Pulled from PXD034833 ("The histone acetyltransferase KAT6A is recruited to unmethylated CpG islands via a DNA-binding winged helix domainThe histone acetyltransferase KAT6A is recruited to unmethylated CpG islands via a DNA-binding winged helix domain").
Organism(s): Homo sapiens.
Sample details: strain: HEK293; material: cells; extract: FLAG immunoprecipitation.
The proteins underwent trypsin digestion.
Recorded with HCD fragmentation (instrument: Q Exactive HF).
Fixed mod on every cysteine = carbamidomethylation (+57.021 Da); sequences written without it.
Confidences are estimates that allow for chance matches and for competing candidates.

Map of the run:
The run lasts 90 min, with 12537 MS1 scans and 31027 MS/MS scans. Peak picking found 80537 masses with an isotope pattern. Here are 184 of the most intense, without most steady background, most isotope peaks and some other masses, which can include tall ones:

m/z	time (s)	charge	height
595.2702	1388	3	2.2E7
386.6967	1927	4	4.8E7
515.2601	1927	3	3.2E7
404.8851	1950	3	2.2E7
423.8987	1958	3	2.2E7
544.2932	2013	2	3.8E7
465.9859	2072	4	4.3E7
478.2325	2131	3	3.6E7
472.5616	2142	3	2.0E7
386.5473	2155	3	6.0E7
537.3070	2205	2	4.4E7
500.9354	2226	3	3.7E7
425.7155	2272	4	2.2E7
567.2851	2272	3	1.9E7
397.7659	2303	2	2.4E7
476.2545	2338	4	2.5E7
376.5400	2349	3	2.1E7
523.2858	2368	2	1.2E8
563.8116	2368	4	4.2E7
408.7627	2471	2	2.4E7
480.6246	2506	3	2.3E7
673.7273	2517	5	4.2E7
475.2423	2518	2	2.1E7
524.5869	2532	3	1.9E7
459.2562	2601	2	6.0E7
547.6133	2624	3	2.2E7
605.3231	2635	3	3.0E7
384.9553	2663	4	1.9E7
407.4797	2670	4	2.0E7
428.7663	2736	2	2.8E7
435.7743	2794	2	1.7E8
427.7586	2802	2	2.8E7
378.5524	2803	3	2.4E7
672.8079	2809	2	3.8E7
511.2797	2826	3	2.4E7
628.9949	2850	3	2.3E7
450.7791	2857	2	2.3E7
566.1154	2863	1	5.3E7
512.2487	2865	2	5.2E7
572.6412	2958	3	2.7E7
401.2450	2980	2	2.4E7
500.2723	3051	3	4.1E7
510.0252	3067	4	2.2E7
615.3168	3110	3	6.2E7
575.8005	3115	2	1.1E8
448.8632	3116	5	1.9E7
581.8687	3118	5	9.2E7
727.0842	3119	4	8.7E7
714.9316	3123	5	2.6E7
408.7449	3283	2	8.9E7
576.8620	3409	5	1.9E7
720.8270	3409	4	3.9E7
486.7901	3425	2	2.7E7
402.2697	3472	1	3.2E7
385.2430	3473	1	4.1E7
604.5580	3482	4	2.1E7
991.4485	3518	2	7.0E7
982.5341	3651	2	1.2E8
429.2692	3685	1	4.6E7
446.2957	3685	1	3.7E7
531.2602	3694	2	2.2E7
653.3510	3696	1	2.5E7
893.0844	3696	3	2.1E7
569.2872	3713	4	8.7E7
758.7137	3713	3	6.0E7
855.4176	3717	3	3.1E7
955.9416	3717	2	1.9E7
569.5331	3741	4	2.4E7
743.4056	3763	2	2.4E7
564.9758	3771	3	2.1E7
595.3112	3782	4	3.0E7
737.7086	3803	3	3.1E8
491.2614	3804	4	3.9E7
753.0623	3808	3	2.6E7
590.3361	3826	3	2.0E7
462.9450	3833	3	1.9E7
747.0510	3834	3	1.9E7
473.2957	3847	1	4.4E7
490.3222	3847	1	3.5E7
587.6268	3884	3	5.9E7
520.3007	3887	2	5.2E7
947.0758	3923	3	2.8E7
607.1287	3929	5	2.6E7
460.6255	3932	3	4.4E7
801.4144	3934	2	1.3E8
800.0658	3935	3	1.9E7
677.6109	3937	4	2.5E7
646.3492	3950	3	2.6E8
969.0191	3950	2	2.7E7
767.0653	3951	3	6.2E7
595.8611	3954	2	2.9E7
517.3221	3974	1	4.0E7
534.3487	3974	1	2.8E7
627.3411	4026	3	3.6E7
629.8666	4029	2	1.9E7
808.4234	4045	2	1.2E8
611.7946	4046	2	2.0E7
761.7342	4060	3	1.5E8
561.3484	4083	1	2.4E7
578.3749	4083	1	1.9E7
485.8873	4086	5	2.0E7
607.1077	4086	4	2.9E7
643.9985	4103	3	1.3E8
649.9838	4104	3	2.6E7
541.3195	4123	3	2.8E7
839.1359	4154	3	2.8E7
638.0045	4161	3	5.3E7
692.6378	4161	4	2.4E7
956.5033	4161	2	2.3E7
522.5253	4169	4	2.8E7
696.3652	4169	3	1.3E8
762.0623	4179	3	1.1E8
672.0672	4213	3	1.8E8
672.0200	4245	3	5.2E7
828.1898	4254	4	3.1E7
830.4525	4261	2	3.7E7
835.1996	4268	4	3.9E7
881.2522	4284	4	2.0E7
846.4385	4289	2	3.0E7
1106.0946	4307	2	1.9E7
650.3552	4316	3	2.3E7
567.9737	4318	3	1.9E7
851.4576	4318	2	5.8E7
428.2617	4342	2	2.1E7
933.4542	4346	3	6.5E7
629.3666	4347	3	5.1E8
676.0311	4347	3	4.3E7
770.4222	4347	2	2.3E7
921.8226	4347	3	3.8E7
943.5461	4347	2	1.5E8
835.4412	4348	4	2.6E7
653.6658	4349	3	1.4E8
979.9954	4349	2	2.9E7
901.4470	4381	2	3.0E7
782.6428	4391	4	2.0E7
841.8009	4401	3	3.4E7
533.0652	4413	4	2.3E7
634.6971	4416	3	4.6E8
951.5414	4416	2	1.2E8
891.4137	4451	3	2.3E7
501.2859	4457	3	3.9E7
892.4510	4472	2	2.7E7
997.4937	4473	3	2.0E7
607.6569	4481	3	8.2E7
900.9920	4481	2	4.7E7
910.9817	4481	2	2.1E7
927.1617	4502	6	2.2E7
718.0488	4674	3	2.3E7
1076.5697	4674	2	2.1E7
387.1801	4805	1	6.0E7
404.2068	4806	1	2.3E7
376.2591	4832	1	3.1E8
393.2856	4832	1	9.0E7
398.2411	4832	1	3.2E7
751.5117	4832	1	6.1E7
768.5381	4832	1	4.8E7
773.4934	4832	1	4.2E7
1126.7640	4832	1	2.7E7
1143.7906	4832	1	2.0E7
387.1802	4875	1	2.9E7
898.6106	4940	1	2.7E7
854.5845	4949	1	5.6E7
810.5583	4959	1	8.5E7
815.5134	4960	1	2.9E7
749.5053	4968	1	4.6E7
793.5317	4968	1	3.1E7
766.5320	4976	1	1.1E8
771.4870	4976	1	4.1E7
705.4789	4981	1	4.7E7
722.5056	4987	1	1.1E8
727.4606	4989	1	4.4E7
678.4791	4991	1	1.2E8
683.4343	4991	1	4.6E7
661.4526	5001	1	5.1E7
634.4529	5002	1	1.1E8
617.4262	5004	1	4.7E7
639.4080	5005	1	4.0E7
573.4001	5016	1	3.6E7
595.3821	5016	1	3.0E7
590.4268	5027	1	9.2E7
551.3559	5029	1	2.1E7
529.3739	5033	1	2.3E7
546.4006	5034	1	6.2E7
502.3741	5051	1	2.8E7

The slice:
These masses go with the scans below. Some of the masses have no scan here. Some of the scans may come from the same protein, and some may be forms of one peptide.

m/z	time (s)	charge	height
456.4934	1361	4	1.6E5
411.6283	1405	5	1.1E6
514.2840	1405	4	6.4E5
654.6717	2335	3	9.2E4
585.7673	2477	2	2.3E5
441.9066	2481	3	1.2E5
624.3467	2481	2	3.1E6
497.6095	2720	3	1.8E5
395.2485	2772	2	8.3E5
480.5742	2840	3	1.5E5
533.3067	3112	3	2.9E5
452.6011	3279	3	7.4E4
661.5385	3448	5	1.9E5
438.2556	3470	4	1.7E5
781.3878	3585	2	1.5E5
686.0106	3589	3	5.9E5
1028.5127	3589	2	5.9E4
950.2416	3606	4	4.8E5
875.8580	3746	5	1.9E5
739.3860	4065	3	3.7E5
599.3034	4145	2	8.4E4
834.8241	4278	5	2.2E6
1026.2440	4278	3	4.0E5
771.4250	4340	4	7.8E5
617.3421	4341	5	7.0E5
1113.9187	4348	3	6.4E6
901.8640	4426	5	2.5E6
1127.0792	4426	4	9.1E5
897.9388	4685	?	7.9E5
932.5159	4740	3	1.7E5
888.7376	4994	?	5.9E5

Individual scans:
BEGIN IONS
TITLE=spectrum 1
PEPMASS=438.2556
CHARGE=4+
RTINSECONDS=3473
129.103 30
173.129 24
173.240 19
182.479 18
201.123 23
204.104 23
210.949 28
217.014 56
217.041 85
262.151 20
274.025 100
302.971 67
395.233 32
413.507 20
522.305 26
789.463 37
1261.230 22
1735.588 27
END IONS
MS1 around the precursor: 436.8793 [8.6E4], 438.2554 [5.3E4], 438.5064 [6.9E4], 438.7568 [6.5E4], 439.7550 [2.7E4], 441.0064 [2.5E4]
Sequence: VTPHGLEKVPGIFISR, probability 0.90
From: Partitioning defective 6 homolog beta (PARD6B, Q9BYG5) (or a close relative)
Ions assigned: y2 (262.151) | y4 (522.305) | y7 (789.463) | y7++ (395.233) | b2 (201.123) | a2 (173.129)

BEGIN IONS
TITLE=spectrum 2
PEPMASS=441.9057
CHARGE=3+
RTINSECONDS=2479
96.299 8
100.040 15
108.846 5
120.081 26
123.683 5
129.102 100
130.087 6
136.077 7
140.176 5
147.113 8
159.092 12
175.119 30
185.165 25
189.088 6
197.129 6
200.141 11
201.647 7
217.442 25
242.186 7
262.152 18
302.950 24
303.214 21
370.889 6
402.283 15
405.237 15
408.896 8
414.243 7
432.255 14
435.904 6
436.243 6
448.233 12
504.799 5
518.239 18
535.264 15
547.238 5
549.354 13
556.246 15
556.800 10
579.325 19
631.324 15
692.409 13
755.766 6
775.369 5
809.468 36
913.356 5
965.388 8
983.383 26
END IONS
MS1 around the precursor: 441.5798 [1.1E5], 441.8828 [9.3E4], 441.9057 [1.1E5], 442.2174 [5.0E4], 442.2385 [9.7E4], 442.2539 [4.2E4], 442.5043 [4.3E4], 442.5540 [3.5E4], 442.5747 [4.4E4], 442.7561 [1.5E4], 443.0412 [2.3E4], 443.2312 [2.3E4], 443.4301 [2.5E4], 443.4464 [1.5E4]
Sequence: [+42.0106]-GDTAKPYFVKR, probability 0.98
From: Terminal uridylyltransferase 7 (TUT7, Q5VYS8)
Ions assigned: y1 (175.119) | y2 (303.214) | y3 (402.283) | y3++ (201.647) | y4 (549.354) | y6 (809.468) | y6++ (405.237) | y8++ (504.799) | y10+++ (408.896) | b1 (100.040) | b7 (775.369) | precursor-H2O+++ (435.904) | imm(F) (120.081) | imm(Y) (136.077) | precursor-H2O+++ iso1 (436.243)

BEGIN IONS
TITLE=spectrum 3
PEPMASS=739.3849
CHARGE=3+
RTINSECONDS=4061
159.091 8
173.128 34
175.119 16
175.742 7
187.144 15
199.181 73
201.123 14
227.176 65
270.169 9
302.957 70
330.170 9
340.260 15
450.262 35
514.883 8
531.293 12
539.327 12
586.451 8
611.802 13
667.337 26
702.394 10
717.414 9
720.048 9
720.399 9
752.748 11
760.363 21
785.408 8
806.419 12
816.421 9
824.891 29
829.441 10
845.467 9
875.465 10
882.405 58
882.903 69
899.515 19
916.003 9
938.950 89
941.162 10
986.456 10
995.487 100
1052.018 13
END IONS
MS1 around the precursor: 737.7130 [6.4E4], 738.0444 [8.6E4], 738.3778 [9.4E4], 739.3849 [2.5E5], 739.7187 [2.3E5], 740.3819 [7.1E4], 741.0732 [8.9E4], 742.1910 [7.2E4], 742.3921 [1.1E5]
Sequence: IIILDEADSMTDGAQQALRR, probability 0.90
From: Replication factor C subunit 2 (RFC2, P35250)
Ions assigned: y1 (175.119) | y8 (899.515) | y8++ (450.262) | y12++ (667.337) | y14++ (760.363) | y15++ (824.891) | y16++ (882.405) | y17++ (938.950) | y18++ (995.487) | b2 (227.176) | b3 (340.260) | a2 (199.181) | y16++ iso1 (882.903)

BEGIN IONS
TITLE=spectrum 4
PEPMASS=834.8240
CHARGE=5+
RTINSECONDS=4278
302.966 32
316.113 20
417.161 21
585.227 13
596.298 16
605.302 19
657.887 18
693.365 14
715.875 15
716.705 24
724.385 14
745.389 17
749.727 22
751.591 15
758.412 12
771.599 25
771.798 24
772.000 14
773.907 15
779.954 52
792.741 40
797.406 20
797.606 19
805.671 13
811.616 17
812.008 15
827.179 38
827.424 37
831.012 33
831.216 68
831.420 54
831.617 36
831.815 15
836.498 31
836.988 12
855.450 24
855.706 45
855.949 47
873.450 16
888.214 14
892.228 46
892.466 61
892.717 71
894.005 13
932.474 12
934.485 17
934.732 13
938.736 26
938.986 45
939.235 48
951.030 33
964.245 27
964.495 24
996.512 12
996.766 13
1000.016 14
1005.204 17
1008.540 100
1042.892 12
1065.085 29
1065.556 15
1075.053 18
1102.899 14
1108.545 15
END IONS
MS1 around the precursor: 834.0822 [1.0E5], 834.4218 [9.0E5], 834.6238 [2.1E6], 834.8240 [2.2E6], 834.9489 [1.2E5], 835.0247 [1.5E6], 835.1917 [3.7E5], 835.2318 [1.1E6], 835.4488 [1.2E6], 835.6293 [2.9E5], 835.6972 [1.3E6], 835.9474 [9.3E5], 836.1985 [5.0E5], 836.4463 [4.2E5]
Sequence: IM[+15.9949]LSGAGALTPQDIQ[+0.9840]ALAYGLCPTQPERAQELLNEAVGR isolated at M+1, probability 0.10; or IM[+15.9949]LSGAGALTPQ[+0.9840]DIQALAYGLCPTQPERAQELLNEAVGR isolated at M+1, probability 0.10; or IM[+15.9949]LSGAGALTPQDIQALAYGLCPTQ[+0.9840]PERAQELLNEAVGR isolated at M+1, probability 0.05; or IM[+15.9949]LSGAGALTPQDIQALAYGLCPTQPERAQ[+0.9840]ELLNEAVGR isolated at M+1, probability 0.05; or other, probability 0.70
From: Separin (ESPL1, Q14674), if the peptide is right
Ions assigned (first sequence): y7 (758.412) | y15++ (855.450) | y38^5 (812.008) | precursor-H2O^5 (831.012) | precursor-NH3^5 (831.216) | precursor-NH3^5 iso1 (831.420) | precursor-NH3^5 iso2 (831.617) | precursor-NH3^5 iso3 (831.815) | y15++ iso1 (855.949)

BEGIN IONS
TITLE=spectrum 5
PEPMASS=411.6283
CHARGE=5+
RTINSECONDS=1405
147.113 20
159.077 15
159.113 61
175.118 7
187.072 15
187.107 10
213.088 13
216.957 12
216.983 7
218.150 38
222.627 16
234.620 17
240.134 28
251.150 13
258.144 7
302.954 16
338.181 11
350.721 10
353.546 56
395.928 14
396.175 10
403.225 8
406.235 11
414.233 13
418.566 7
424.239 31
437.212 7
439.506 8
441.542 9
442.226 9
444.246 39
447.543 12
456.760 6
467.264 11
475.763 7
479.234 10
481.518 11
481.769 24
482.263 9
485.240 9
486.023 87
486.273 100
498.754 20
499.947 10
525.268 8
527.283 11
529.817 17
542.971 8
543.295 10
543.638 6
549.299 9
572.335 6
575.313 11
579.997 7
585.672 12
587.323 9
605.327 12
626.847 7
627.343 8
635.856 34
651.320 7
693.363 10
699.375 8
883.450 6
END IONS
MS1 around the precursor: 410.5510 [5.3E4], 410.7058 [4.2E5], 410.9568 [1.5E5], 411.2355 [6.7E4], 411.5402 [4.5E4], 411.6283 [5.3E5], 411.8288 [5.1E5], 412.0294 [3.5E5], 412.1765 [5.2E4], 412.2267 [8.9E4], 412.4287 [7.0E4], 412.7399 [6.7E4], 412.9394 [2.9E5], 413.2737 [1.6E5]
Sequence: [+42.0106]-AGEKVEKPDTKEKKPEAK, probability 0.95
From: Large ribosomal subunit protein eL6 (RPL6, Q02878)
Ions assigned: y1 (147.113) | y2 (218.150) | y4 (444.246) | y4++ (222.627) | y5 (572.335) | y6++ (350.721) | y9++ (529.817) | y9+++ (353.546) | y10++ (587.323) | y11++ (635.856) | y11+++ (424.239) | y14+++ (542.971) | y15+++ (585.672) | b5 (527.283) | b9++ (498.754) | y7-H2O++ (406.235) | y11-H2O++ (626.847) | y11-NH3++ (627.343) | GEKV internal (414.233)

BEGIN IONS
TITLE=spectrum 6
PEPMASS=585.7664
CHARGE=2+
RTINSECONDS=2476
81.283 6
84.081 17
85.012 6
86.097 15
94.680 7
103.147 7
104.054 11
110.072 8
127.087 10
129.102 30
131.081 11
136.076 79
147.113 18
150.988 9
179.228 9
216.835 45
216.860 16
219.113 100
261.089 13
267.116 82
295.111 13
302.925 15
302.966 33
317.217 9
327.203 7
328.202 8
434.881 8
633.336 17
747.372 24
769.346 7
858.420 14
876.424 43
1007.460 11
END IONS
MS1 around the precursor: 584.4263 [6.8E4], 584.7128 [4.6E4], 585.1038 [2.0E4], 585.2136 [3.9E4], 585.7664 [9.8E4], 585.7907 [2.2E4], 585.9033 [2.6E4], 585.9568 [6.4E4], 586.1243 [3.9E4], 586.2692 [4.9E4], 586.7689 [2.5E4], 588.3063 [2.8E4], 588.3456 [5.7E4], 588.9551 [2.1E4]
Sequence: YMENGMQAVK, probability 0.99
From: E3 SUMO-protein ligase CBX4 (CBX4, O00257)
Ions assigned: y1 (147.113) | y3 (317.217) | y6 (633.336) | y7 (747.372) | y8 (876.424) | y9 (1007.460) | b2 (295.111) | y1-H2O (129.102) | y8-H2O (858.420) | a2 (267.116) | ME internal (261.089) | imm(K-NH3) (84.081) | imm(M) (104.054) | imm(Y) (136.076)

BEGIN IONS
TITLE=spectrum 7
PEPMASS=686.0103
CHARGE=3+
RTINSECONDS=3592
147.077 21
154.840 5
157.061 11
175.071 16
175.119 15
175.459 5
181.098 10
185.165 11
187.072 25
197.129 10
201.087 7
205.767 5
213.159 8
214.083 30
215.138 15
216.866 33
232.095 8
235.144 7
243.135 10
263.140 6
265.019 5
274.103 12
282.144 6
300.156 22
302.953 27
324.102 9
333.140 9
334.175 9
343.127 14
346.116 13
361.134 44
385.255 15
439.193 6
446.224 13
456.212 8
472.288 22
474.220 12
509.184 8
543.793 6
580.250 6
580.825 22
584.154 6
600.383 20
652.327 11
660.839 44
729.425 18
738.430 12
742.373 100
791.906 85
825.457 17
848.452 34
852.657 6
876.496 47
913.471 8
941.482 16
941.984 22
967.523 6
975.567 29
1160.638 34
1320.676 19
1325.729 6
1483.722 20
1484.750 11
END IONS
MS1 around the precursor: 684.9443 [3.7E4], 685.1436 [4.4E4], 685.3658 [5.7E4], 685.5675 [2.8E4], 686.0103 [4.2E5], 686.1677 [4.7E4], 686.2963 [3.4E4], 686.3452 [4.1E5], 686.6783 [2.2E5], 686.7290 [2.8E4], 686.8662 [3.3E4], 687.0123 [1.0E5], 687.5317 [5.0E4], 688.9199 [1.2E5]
Sequence: SSGEIVYCGQVFEKSPLR, probability 0.99
From: Large ribosomal subunit protein eL20 (RPL18A, Q02543)
Ions assigned: y1 (175.119) | y3 (385.255) | y4 (472.288) | y5 (600.383) | y6 (729.425) | y7 (876.496) | y8 (975.567) | y10 (1160.638) | y10++ (580.825) | y11 (1320.676) | y11++ (660.839) | y12 (1483.722) | y12++ (742.373) | y13++ (791.906) | y14++ (848.452) | y16++ (941.482) | b2 (175.071) | b3 (232.095) | b4 (361.134) | b5 (474.220) | y11-NH3++ (652.327) | b2-H2O (157.061) | b3-H2O (214.083) | b4-H2O (343.127) | b5-H2O (456.212) | a2 (147.077) | a4 (333.140) | a5 (446.224) | IV-CO internal (185.165) | GE internal (187.072) | IV internal (213.159) | EI-CO internal (215.138) | VY-CO internal (235.144) | EI internal (243.135) | VY internal (263.140) | SGE internal (274.103) | GEI-H2O internal (282.144) | GEI internal (300.156) | YC internal (324.102) | CGQ internal (346.116) | YCGQ internal (509.184) | y16++ iso1 (941.984)

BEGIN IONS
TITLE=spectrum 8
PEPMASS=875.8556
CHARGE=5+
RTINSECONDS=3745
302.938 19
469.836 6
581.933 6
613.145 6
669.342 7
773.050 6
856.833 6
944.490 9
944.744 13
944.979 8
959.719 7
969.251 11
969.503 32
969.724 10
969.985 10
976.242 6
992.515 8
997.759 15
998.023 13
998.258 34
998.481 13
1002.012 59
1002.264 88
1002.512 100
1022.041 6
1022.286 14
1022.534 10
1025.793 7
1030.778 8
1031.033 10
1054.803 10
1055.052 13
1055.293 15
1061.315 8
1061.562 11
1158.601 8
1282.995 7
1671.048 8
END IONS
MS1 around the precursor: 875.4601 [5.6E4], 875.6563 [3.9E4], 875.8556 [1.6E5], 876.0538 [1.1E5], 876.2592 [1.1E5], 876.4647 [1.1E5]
Sequence: unassigned

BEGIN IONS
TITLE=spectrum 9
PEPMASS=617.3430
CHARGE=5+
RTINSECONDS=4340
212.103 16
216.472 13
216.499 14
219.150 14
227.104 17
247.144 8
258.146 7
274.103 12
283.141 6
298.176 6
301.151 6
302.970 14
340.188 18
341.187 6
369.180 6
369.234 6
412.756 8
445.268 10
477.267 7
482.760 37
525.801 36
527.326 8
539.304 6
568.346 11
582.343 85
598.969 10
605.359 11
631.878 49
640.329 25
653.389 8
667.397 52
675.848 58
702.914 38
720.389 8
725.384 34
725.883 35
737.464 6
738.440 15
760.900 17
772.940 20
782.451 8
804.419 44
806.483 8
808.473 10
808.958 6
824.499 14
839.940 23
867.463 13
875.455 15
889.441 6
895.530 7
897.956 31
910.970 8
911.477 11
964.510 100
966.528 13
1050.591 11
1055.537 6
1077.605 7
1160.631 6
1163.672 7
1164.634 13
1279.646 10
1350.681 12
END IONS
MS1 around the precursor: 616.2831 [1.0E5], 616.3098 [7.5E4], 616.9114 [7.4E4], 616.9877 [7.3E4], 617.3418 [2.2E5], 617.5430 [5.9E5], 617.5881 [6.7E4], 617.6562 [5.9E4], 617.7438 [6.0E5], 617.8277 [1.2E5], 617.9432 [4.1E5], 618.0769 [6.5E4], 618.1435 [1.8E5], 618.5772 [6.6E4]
Sequence: KRIEPLSPELVAAASAVADSLPFDKQTTK, probability 0.99
From: Small ribosomal subunit protein mS31 (MRPS31, Q92665)
Ions assigned: y4 (477.267) | y5 (605.359) | y6 (720.389) | y7 (867.463) | y8 (964.510) | y8++ (482.760) | y9 (1077.605) | y9++ (539.304) | y10 (1164.634) | y11 (1279.646) | y11++ (640.329) | y12 (1350.681) | y12++ (675.848) | y13++ (725.384) | y14++ (760.900) | y15++ (804.419) | y16++ (839.940) | y17++ (875.455) | y18++ (910.970) | b4 (527.326) | b6 (737.464) | b6++ (369.234) | b7 (824.499) | b7++ (412.756) | b9 (1050.591) | b9++ (525.801) | b10 (1163.672) | b10++ (582.343) | b11++ (631.878) | b12++ (667.397) | b12+++ (445.268) | b13++ (702.914) | b14++ (738.440) | b7-H2O (806.483) | b15-H2O++ (772.940) | b16-H2O++ (808.473) | b16-NH3++ (808.958) | EP internal (227.104) | SAV internal (258.146) | ADS internal (274.103) | PLS internal (298.176) | AAAS internal (301.151) | IEP internal (340.188) | y13++ iso1 (725.883) | y18++ iso1 (911.477)

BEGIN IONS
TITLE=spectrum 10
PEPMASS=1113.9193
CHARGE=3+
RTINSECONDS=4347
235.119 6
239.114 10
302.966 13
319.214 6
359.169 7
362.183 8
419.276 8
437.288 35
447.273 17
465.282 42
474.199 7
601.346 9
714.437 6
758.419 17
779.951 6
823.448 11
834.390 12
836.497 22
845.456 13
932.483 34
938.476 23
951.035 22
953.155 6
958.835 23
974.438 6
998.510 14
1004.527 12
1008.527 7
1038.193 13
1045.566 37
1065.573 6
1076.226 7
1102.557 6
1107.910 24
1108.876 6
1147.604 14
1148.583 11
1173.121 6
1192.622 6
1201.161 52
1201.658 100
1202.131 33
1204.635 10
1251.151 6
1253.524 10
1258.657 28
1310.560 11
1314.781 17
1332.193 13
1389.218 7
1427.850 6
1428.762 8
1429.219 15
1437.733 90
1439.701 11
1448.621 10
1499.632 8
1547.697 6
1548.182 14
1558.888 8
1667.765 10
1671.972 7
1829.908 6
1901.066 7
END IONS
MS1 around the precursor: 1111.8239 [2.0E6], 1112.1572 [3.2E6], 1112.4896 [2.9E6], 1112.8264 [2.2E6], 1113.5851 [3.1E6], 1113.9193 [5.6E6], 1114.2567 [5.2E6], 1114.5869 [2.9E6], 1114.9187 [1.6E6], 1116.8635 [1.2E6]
Sequence: IITHPNFNGNTLDNDIM[+15.9949]LIK[+14.0157]LSSPATLNSR, probability 0.85; or other, probability 0.15
From: Trypsin (P00761, Sus scrofa), a common contaminant
Ions assigned: y7 (758.419) | y8 (845.456) | y9 (932.483) | y10 (1045.566) | y22++ (1202.131) | y29+++ (1076.226) | b4 (465.282) | b7 (823.448) | b13 (1437.733) | b21++ (1204.635) | y3-NH3 (359.169) | y26-H2O++ (1429.219) | b4-H2O (447.273) | a4 (437.288) | precursor-H2O+++ (1107.910)

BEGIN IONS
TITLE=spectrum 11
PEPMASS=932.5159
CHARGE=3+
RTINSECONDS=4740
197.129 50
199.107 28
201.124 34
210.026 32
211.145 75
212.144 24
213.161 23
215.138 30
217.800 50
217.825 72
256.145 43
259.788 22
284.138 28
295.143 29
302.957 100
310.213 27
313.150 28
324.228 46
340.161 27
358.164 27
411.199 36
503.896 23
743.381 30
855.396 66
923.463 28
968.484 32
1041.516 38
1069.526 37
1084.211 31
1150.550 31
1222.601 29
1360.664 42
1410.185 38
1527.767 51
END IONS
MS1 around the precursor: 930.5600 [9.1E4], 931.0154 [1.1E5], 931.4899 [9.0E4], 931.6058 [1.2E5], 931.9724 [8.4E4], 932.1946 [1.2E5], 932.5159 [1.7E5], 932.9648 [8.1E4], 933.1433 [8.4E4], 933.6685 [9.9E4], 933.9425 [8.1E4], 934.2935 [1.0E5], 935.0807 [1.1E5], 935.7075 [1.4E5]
Sequence: unidentified

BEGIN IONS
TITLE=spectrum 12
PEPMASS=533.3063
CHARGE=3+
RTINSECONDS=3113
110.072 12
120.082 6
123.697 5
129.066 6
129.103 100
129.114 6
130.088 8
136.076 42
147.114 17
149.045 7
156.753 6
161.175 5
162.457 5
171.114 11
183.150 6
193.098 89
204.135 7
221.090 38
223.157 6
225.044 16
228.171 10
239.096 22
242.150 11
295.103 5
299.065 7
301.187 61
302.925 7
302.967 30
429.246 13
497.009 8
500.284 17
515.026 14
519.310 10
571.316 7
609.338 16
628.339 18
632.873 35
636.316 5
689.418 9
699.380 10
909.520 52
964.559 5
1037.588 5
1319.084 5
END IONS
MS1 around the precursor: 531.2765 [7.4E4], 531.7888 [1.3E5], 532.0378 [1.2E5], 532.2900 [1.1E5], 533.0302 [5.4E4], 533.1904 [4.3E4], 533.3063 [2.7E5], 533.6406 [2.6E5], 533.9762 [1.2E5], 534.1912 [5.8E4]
Sequence: GYLGAVKPLAGAAGAPGK, probability 0.99
From: E3 SUMO-protein ligase CBX4 (CBX4, O00257)
Ions assigned: y1 (147.114) | y2 (204.135) | y3 (301.187) | y5 (429.246) | y6 (500.284) | y7 (571.316) | y8 (628.339) | y9 (699.380) | y11 (909.520) | y12++ (519.310) | y15++ (632.873) | y16++ (689.418) | b2 (221.090) | y1-H2O (129.103) | y1-NH3 (130.088) | a2 (193.098) | GA internal (129.066) | LG internal (171.114) | VK internal (228.171) | LGA internal (242.150) | imm(Y) (136.076)

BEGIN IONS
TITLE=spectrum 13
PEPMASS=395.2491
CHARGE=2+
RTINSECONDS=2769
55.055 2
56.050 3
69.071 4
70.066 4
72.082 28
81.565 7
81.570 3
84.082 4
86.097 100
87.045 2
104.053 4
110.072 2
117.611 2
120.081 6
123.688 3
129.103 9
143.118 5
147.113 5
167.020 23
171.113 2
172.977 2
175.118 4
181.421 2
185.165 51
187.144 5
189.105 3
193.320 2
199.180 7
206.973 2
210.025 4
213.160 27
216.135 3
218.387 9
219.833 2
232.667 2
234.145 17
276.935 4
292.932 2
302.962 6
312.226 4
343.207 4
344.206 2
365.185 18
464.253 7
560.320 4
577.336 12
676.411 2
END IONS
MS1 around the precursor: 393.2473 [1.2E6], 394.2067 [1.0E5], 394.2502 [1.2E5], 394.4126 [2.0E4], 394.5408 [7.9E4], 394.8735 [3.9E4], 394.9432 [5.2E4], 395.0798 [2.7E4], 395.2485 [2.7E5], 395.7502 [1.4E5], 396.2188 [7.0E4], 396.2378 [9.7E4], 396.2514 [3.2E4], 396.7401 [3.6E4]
Sequence: IVIVMSK, probability 0.95; or LVLVMSK, probability 0.05
From: E3 SUMO-protein ligase CBX4 (CBX4, O00257) (or a close relative)
Ions assigned (first sequence): y1 (147.113) | y2 (234.145) | y3 (365.185) | y4 (464.253) | y5 (577.336) | y6 (676.411) | b2 (213.160) | y1-H2O (129.103) | y2-H2O (216.135) | a2 (185.165) | VIV internal (312.226) | imm(V) (72.082) | imm(K-NH3) (84.082) | imm(L/I) (86.097) | imm(M) (104.053)

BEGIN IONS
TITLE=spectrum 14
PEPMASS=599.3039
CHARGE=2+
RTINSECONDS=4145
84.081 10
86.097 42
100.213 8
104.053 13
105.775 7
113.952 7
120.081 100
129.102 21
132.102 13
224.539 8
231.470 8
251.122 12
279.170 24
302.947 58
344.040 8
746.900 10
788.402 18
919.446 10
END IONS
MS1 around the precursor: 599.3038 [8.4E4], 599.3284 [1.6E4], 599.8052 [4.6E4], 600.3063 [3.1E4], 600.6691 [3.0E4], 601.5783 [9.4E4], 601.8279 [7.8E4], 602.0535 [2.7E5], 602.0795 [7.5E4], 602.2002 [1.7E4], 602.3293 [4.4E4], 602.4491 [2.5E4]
Sequence: ATCKDLVMFI, probability 0.90
From: Adenylate kinase 2, mitochondrial (AK2, P54819)
Ions assigned: y1 (132.102) | y2 (279.170) | b7 (788.402) | b8 (919.446) | imm(K-NH3) (84.081) | imm(L/I) (86.097) | imm(M) (104.053) | imm(F) (120.081)

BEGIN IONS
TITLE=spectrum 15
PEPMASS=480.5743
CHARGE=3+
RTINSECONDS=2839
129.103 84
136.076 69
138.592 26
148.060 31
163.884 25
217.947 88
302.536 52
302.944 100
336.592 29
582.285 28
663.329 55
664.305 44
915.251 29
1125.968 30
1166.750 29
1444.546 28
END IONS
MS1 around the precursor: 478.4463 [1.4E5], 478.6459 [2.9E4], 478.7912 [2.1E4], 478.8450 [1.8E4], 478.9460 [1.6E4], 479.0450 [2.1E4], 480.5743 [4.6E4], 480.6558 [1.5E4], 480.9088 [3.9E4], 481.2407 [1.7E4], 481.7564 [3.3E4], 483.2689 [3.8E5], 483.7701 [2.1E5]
Sequence: YKEELIEKMQE, probability 0.90
From: Ribosomal protein uL24-like (RPL26L1, Q9UNX3)
Ions assigned: y1 (148.060) | y5 (664.305) | b5 (663.329) | imm(Y) (136.076)

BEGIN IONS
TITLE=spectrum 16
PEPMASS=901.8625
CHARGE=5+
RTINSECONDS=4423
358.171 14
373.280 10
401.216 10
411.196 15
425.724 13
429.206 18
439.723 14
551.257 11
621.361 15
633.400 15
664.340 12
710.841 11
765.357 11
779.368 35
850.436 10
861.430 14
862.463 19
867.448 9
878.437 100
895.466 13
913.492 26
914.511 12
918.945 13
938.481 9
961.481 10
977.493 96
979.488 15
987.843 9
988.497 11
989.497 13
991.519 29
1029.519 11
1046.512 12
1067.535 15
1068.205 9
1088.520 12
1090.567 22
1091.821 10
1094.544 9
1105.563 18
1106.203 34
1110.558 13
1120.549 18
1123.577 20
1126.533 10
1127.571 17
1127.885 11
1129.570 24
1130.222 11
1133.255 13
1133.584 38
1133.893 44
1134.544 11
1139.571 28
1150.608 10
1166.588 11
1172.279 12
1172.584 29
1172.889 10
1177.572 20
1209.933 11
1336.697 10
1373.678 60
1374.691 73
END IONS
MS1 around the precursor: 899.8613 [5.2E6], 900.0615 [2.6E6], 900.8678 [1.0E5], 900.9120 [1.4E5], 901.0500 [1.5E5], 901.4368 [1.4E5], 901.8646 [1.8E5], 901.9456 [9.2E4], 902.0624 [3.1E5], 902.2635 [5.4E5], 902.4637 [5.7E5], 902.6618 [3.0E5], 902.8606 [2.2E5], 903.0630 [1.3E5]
Sequence: LGEHNIDVLEGNEQFINAAK[+14.0157]IITHPNFNGNTLDNDIM[+15.9949]LIK, probability 0.90
From: Trypsin (P00761, Sus scrofa), a common contaminant
Ions assigned: y3 (373.280) | y5 (633.400) | y7 (862.463) | y8 (977.493) | y9 (1090.567) | y31+++ (1172.279) | y32+++ (1209.933) | b5 (551.257) | b6 (664.340) | b7 (779.368) | b8 (878.437) | b8++ (439.723) | b9 (991.519) | b10 (1120.549) | b11 (1177.572) | b13++ (710.841) | b26+++ (961.481) | b29+++ (1067.535) | b30+++ (1105.563) | y8-CH4SO (913.492) | b18-H2O++ (988.497) | a8 (850.436)

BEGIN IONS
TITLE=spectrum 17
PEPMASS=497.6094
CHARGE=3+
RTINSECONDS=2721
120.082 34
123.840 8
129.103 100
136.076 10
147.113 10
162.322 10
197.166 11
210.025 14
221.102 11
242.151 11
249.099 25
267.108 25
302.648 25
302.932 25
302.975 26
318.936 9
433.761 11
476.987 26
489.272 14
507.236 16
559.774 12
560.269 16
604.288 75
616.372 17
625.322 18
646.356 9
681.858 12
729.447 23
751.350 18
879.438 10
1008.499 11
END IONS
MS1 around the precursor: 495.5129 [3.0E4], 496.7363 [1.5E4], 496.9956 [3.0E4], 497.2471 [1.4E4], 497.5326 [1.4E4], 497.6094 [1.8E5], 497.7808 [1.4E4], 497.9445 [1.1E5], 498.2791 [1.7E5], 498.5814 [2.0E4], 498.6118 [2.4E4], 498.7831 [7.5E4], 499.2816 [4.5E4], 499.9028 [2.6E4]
Sequence: KLLQEKFPNMSR, probability 0.99
From: Suppressor of SWI4 1 homolog (PPAN, Q9NQ55)
Ions assigned: y4 (507.236) | y5 (604.288) | y5++ (302.648) | y6 (751.350) | y7 (879.438) | y8 (1008.499) | y10++ (625.322) | y11++ (681.858) | y9-H2O++ (559.774) | y9-NH3++ (560.269) | imm(F) (120.082)

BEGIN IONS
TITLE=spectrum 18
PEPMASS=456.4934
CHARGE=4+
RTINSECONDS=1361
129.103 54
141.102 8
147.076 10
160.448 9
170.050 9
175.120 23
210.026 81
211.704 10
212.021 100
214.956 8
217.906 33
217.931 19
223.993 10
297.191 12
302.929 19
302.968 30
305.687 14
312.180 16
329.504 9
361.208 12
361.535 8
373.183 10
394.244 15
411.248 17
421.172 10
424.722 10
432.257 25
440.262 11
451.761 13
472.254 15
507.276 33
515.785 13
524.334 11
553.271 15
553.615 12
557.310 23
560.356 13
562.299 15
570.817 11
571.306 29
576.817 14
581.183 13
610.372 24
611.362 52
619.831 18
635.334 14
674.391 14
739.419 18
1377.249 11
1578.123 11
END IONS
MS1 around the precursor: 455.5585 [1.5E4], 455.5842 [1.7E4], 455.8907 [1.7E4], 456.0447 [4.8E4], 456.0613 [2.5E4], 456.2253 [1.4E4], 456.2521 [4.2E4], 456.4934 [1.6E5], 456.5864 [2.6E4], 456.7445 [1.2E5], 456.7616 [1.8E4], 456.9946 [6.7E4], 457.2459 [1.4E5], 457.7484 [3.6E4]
Sequence: LQHGTQQQDLNKKER, probability 0.99
From: Telomeric repeat-binding factor 1 (TERF1, P54274)
Ions assigned: y1 (175.120) | y3 (432.257) | y4 (560.356) | y5 (674.391) | y6++ (394.244) | y7++ (451.761) | y8++ (515.785) | b13+++ (507.276) | y9-H2O++ (570.817) | y9-NH3++ (571.306) | y10-NH3++ (635.334)

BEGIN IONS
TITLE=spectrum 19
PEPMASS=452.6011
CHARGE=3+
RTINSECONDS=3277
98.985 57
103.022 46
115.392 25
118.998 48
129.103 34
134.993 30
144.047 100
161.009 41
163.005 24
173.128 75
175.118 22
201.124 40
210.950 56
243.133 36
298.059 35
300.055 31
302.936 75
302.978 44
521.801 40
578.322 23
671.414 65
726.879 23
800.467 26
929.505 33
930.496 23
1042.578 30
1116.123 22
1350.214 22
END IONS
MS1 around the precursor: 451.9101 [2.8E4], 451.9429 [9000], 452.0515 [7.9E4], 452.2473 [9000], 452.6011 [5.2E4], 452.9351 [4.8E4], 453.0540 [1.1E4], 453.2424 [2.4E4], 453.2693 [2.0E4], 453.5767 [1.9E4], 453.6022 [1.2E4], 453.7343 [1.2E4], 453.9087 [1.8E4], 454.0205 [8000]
Sequence: ISILEEPSKALR, probability 0.99
From: SPATS2-like protein (SPATS2L, Q9NUQ6)
Ions assigned: y1 (175.118) | y6 (671.414) | y7 (800.467) | y8 (929.505) | y9 (1042.578) | y9++ (521.801) | b2 (201.124) | a2 (173.128)

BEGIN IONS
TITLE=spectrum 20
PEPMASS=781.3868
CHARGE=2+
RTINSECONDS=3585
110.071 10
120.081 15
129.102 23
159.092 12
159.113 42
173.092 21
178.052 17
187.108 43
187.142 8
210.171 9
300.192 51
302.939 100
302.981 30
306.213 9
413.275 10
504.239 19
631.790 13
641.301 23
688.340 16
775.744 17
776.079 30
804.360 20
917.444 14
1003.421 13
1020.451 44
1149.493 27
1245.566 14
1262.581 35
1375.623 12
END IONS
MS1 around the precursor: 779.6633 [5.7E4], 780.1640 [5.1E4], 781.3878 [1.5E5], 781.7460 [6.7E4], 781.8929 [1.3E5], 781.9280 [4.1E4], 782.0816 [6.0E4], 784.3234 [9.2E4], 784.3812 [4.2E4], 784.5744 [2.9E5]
Sequence: VSLDEDNDRLMVR, probability 0.60; or other, probability 0.40
From: Seizure 6-like protein 2 (SEZ6L2, Q6UXD5), if the peptide is right
Ions assigned: y10 (1262.581) | y10++ (631.790) | y11++ (688.340) | b2 (187.108) | b3 (300.192) | a2 (159.113)

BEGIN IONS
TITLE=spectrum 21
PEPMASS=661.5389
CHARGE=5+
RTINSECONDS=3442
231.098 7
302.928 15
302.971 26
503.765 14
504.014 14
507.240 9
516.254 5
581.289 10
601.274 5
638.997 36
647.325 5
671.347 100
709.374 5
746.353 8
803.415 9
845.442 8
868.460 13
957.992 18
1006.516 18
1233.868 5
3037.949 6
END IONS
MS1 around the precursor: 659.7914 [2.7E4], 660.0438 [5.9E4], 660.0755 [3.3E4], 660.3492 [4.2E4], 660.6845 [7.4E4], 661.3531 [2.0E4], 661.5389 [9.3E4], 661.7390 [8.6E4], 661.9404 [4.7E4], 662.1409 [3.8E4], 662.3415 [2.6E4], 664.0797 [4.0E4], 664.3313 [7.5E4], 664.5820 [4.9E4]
Sequence: unidentified

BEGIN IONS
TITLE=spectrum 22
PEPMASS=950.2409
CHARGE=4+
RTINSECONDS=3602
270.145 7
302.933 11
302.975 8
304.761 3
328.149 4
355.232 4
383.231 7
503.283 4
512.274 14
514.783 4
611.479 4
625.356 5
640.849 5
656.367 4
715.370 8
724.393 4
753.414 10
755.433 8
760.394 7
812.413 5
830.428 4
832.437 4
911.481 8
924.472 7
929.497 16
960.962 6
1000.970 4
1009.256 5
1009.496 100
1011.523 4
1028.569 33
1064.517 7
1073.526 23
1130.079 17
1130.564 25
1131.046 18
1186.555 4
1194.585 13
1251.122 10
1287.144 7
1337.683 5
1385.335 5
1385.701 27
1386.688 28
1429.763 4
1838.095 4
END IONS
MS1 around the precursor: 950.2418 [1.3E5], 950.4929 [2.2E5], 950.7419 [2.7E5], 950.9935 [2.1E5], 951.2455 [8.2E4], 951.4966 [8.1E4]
Sequence: SSVKTPETVVPTALELQPSTSTDRPVTSEPTSQATR, probability 0.90
From: Mediator of DNA damage checkpoint protein 1 (MDC1, Q14676)
Ions assigned: y7 (760.394) | y13 (1429.763) | y13++ (715.370) | y18++ (960.962) | y19++ (1009.496) | y20++ (1073.526) | y21++ (1130.079) | y22++ (1194.585) | y23++ (1251.122) | y26++ (1385.701) | b5 (503.283) | b8 (830.428) | b9 (929.497) | b10 (1028.569) | b10++ (514.783) | y19-NH3++ (1000.970) | y20-H2O++ (1064.517) | b8-H2O (812.413) | b9-H2O (911.481) | b10-NH3 (1011.523) | b13-NH3++ (640.849) | PTA internal (270.145) | TPE internal (328.149) | PTAL internal (383.231) | PTALE internal (512.274) | PTALEL internal (625.356)

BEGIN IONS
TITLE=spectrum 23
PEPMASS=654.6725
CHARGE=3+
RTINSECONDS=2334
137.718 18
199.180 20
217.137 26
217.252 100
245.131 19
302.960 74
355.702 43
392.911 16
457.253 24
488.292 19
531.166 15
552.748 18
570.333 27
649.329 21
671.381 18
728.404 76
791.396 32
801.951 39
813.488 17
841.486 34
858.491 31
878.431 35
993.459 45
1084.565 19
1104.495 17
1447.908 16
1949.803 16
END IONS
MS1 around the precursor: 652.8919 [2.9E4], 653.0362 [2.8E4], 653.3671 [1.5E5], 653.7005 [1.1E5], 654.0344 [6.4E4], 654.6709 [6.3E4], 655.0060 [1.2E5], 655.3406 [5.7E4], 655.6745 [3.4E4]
Sequence: RSNVLTGLQDSSTDNRAK, probability 0.99
From: E3 SUMO-protein ligase CBX4 (CBX4, O00257)
Ions assigned: y4 (488.292) | y7 (791.396) | y8 (878.431) | y9 (993.459) | b4 (457.253) | b5 (570.333) | b6 (671.381) | b7 (728.404) | b8 (841.486) | b10 (1084.565) | y10-NH3 (1104.495) | y10-NH3++ (552.748) | b7-H2O++ (355.702) | a8 (813.488)

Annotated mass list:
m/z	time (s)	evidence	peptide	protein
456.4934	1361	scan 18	LQHGTQQQDLNKKER	TERF1
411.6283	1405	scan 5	[+42.0106]-AGEKVEKPDTKEKKPEAK	RPL6
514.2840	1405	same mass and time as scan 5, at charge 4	[+42.0106]-AGEKVEKPDTKEKKPEAK	RPL6
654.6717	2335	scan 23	RSNVLTGLQDSSTDNRAK	CBX4
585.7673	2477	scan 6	YMENGMQAVK	CBX4
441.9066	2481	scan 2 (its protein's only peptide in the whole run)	[+42.0106]-GDTAKPYFVKR	TUT7 (rests on one peptide)
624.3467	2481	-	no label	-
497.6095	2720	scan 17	KLLQEKFPNMSR	PPAN
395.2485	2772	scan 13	IVIVMSK	CBX4 (or a close relative)
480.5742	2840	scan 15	YKEELIEKMQE	RPL26L1
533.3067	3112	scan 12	GYLGAVKPLAGAAGAPGK	CBX4
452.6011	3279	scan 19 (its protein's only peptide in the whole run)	ISILEEPSKALR	SPATS2L (rests on one peptide)
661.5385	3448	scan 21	no label	-
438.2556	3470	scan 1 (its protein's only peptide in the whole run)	VTPHGLEKVPGIFISR	PARD6B (or a close relative) (rests on one peptide)
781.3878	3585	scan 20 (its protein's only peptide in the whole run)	VSLDEDNDRLMVR (uncertain)	SEZ6L2, if the peptide is right (rests on one peptide)
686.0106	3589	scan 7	SSGEIVYCGQVFEKSPLR	RPL18A
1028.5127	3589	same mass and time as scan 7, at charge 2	SSGEIVYCGQVFEKSPLR	RPL18A
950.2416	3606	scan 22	SSVKTPETVVPTALELQPSTSTDRPVTSEPTSQATR	MDC1
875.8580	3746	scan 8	no label	-
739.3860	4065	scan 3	IIILDEADSMTDGAQQALRR	RFC2
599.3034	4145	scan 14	ATCKDLVMFI	AK2
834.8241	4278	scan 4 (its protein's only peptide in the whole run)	IM[+15.9949]LSGAGALTPQDIQ[+0.9840]ALAYGLCPTQPERAQELLNEAVGR isolated at M+1 (only a guess)	ESPL1, if the peptide is right (rests on one peptide)
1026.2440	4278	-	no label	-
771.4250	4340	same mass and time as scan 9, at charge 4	KRIEPLSPELVAAASAVADSLPFDKQTTK	MRPS31
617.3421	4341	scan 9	KRIEPLSPELVAAASAVADSLPFDKQTTK	MRPS31
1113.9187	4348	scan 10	IITHPNFNGNTLDNDIM[+15.9949]LIK[+14.0157]LSSPATLNSR	Trypsin (P00761) of Sus scrofa, a contaminant
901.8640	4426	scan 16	LGEHNIDVLEGNEQFINAAK[+14.0157]IITHPNFNGNTLDNDIM[+15.9949]LIK	Trypsin (P00761) of Sus scrofa, a contaminant
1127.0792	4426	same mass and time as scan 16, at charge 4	LGEHNIDVLEGNEQFINAAK[+14.0157]IITHPNFNGNTLDNDIM[+15.9949]LIK	Trypsin (P00761) of Sus scrofa, a contaminant
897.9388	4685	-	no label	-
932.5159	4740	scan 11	no label	-
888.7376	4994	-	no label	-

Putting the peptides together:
- Scans 6, 12, 13 and 23: 4 peptides of E3 SUMO-protein ligase CBX4 (CBX4, O00257). These scans cover residues 89-106, 206-223 and 262-278 of its 560 residues. 1 of the peptides could also come from a close relative.
- Scans 10 and 16: 2 peptides of Trypsin (P00761, Sus scrofa), a common contaminant. These scans cover residues 58-107 of its 231 residues.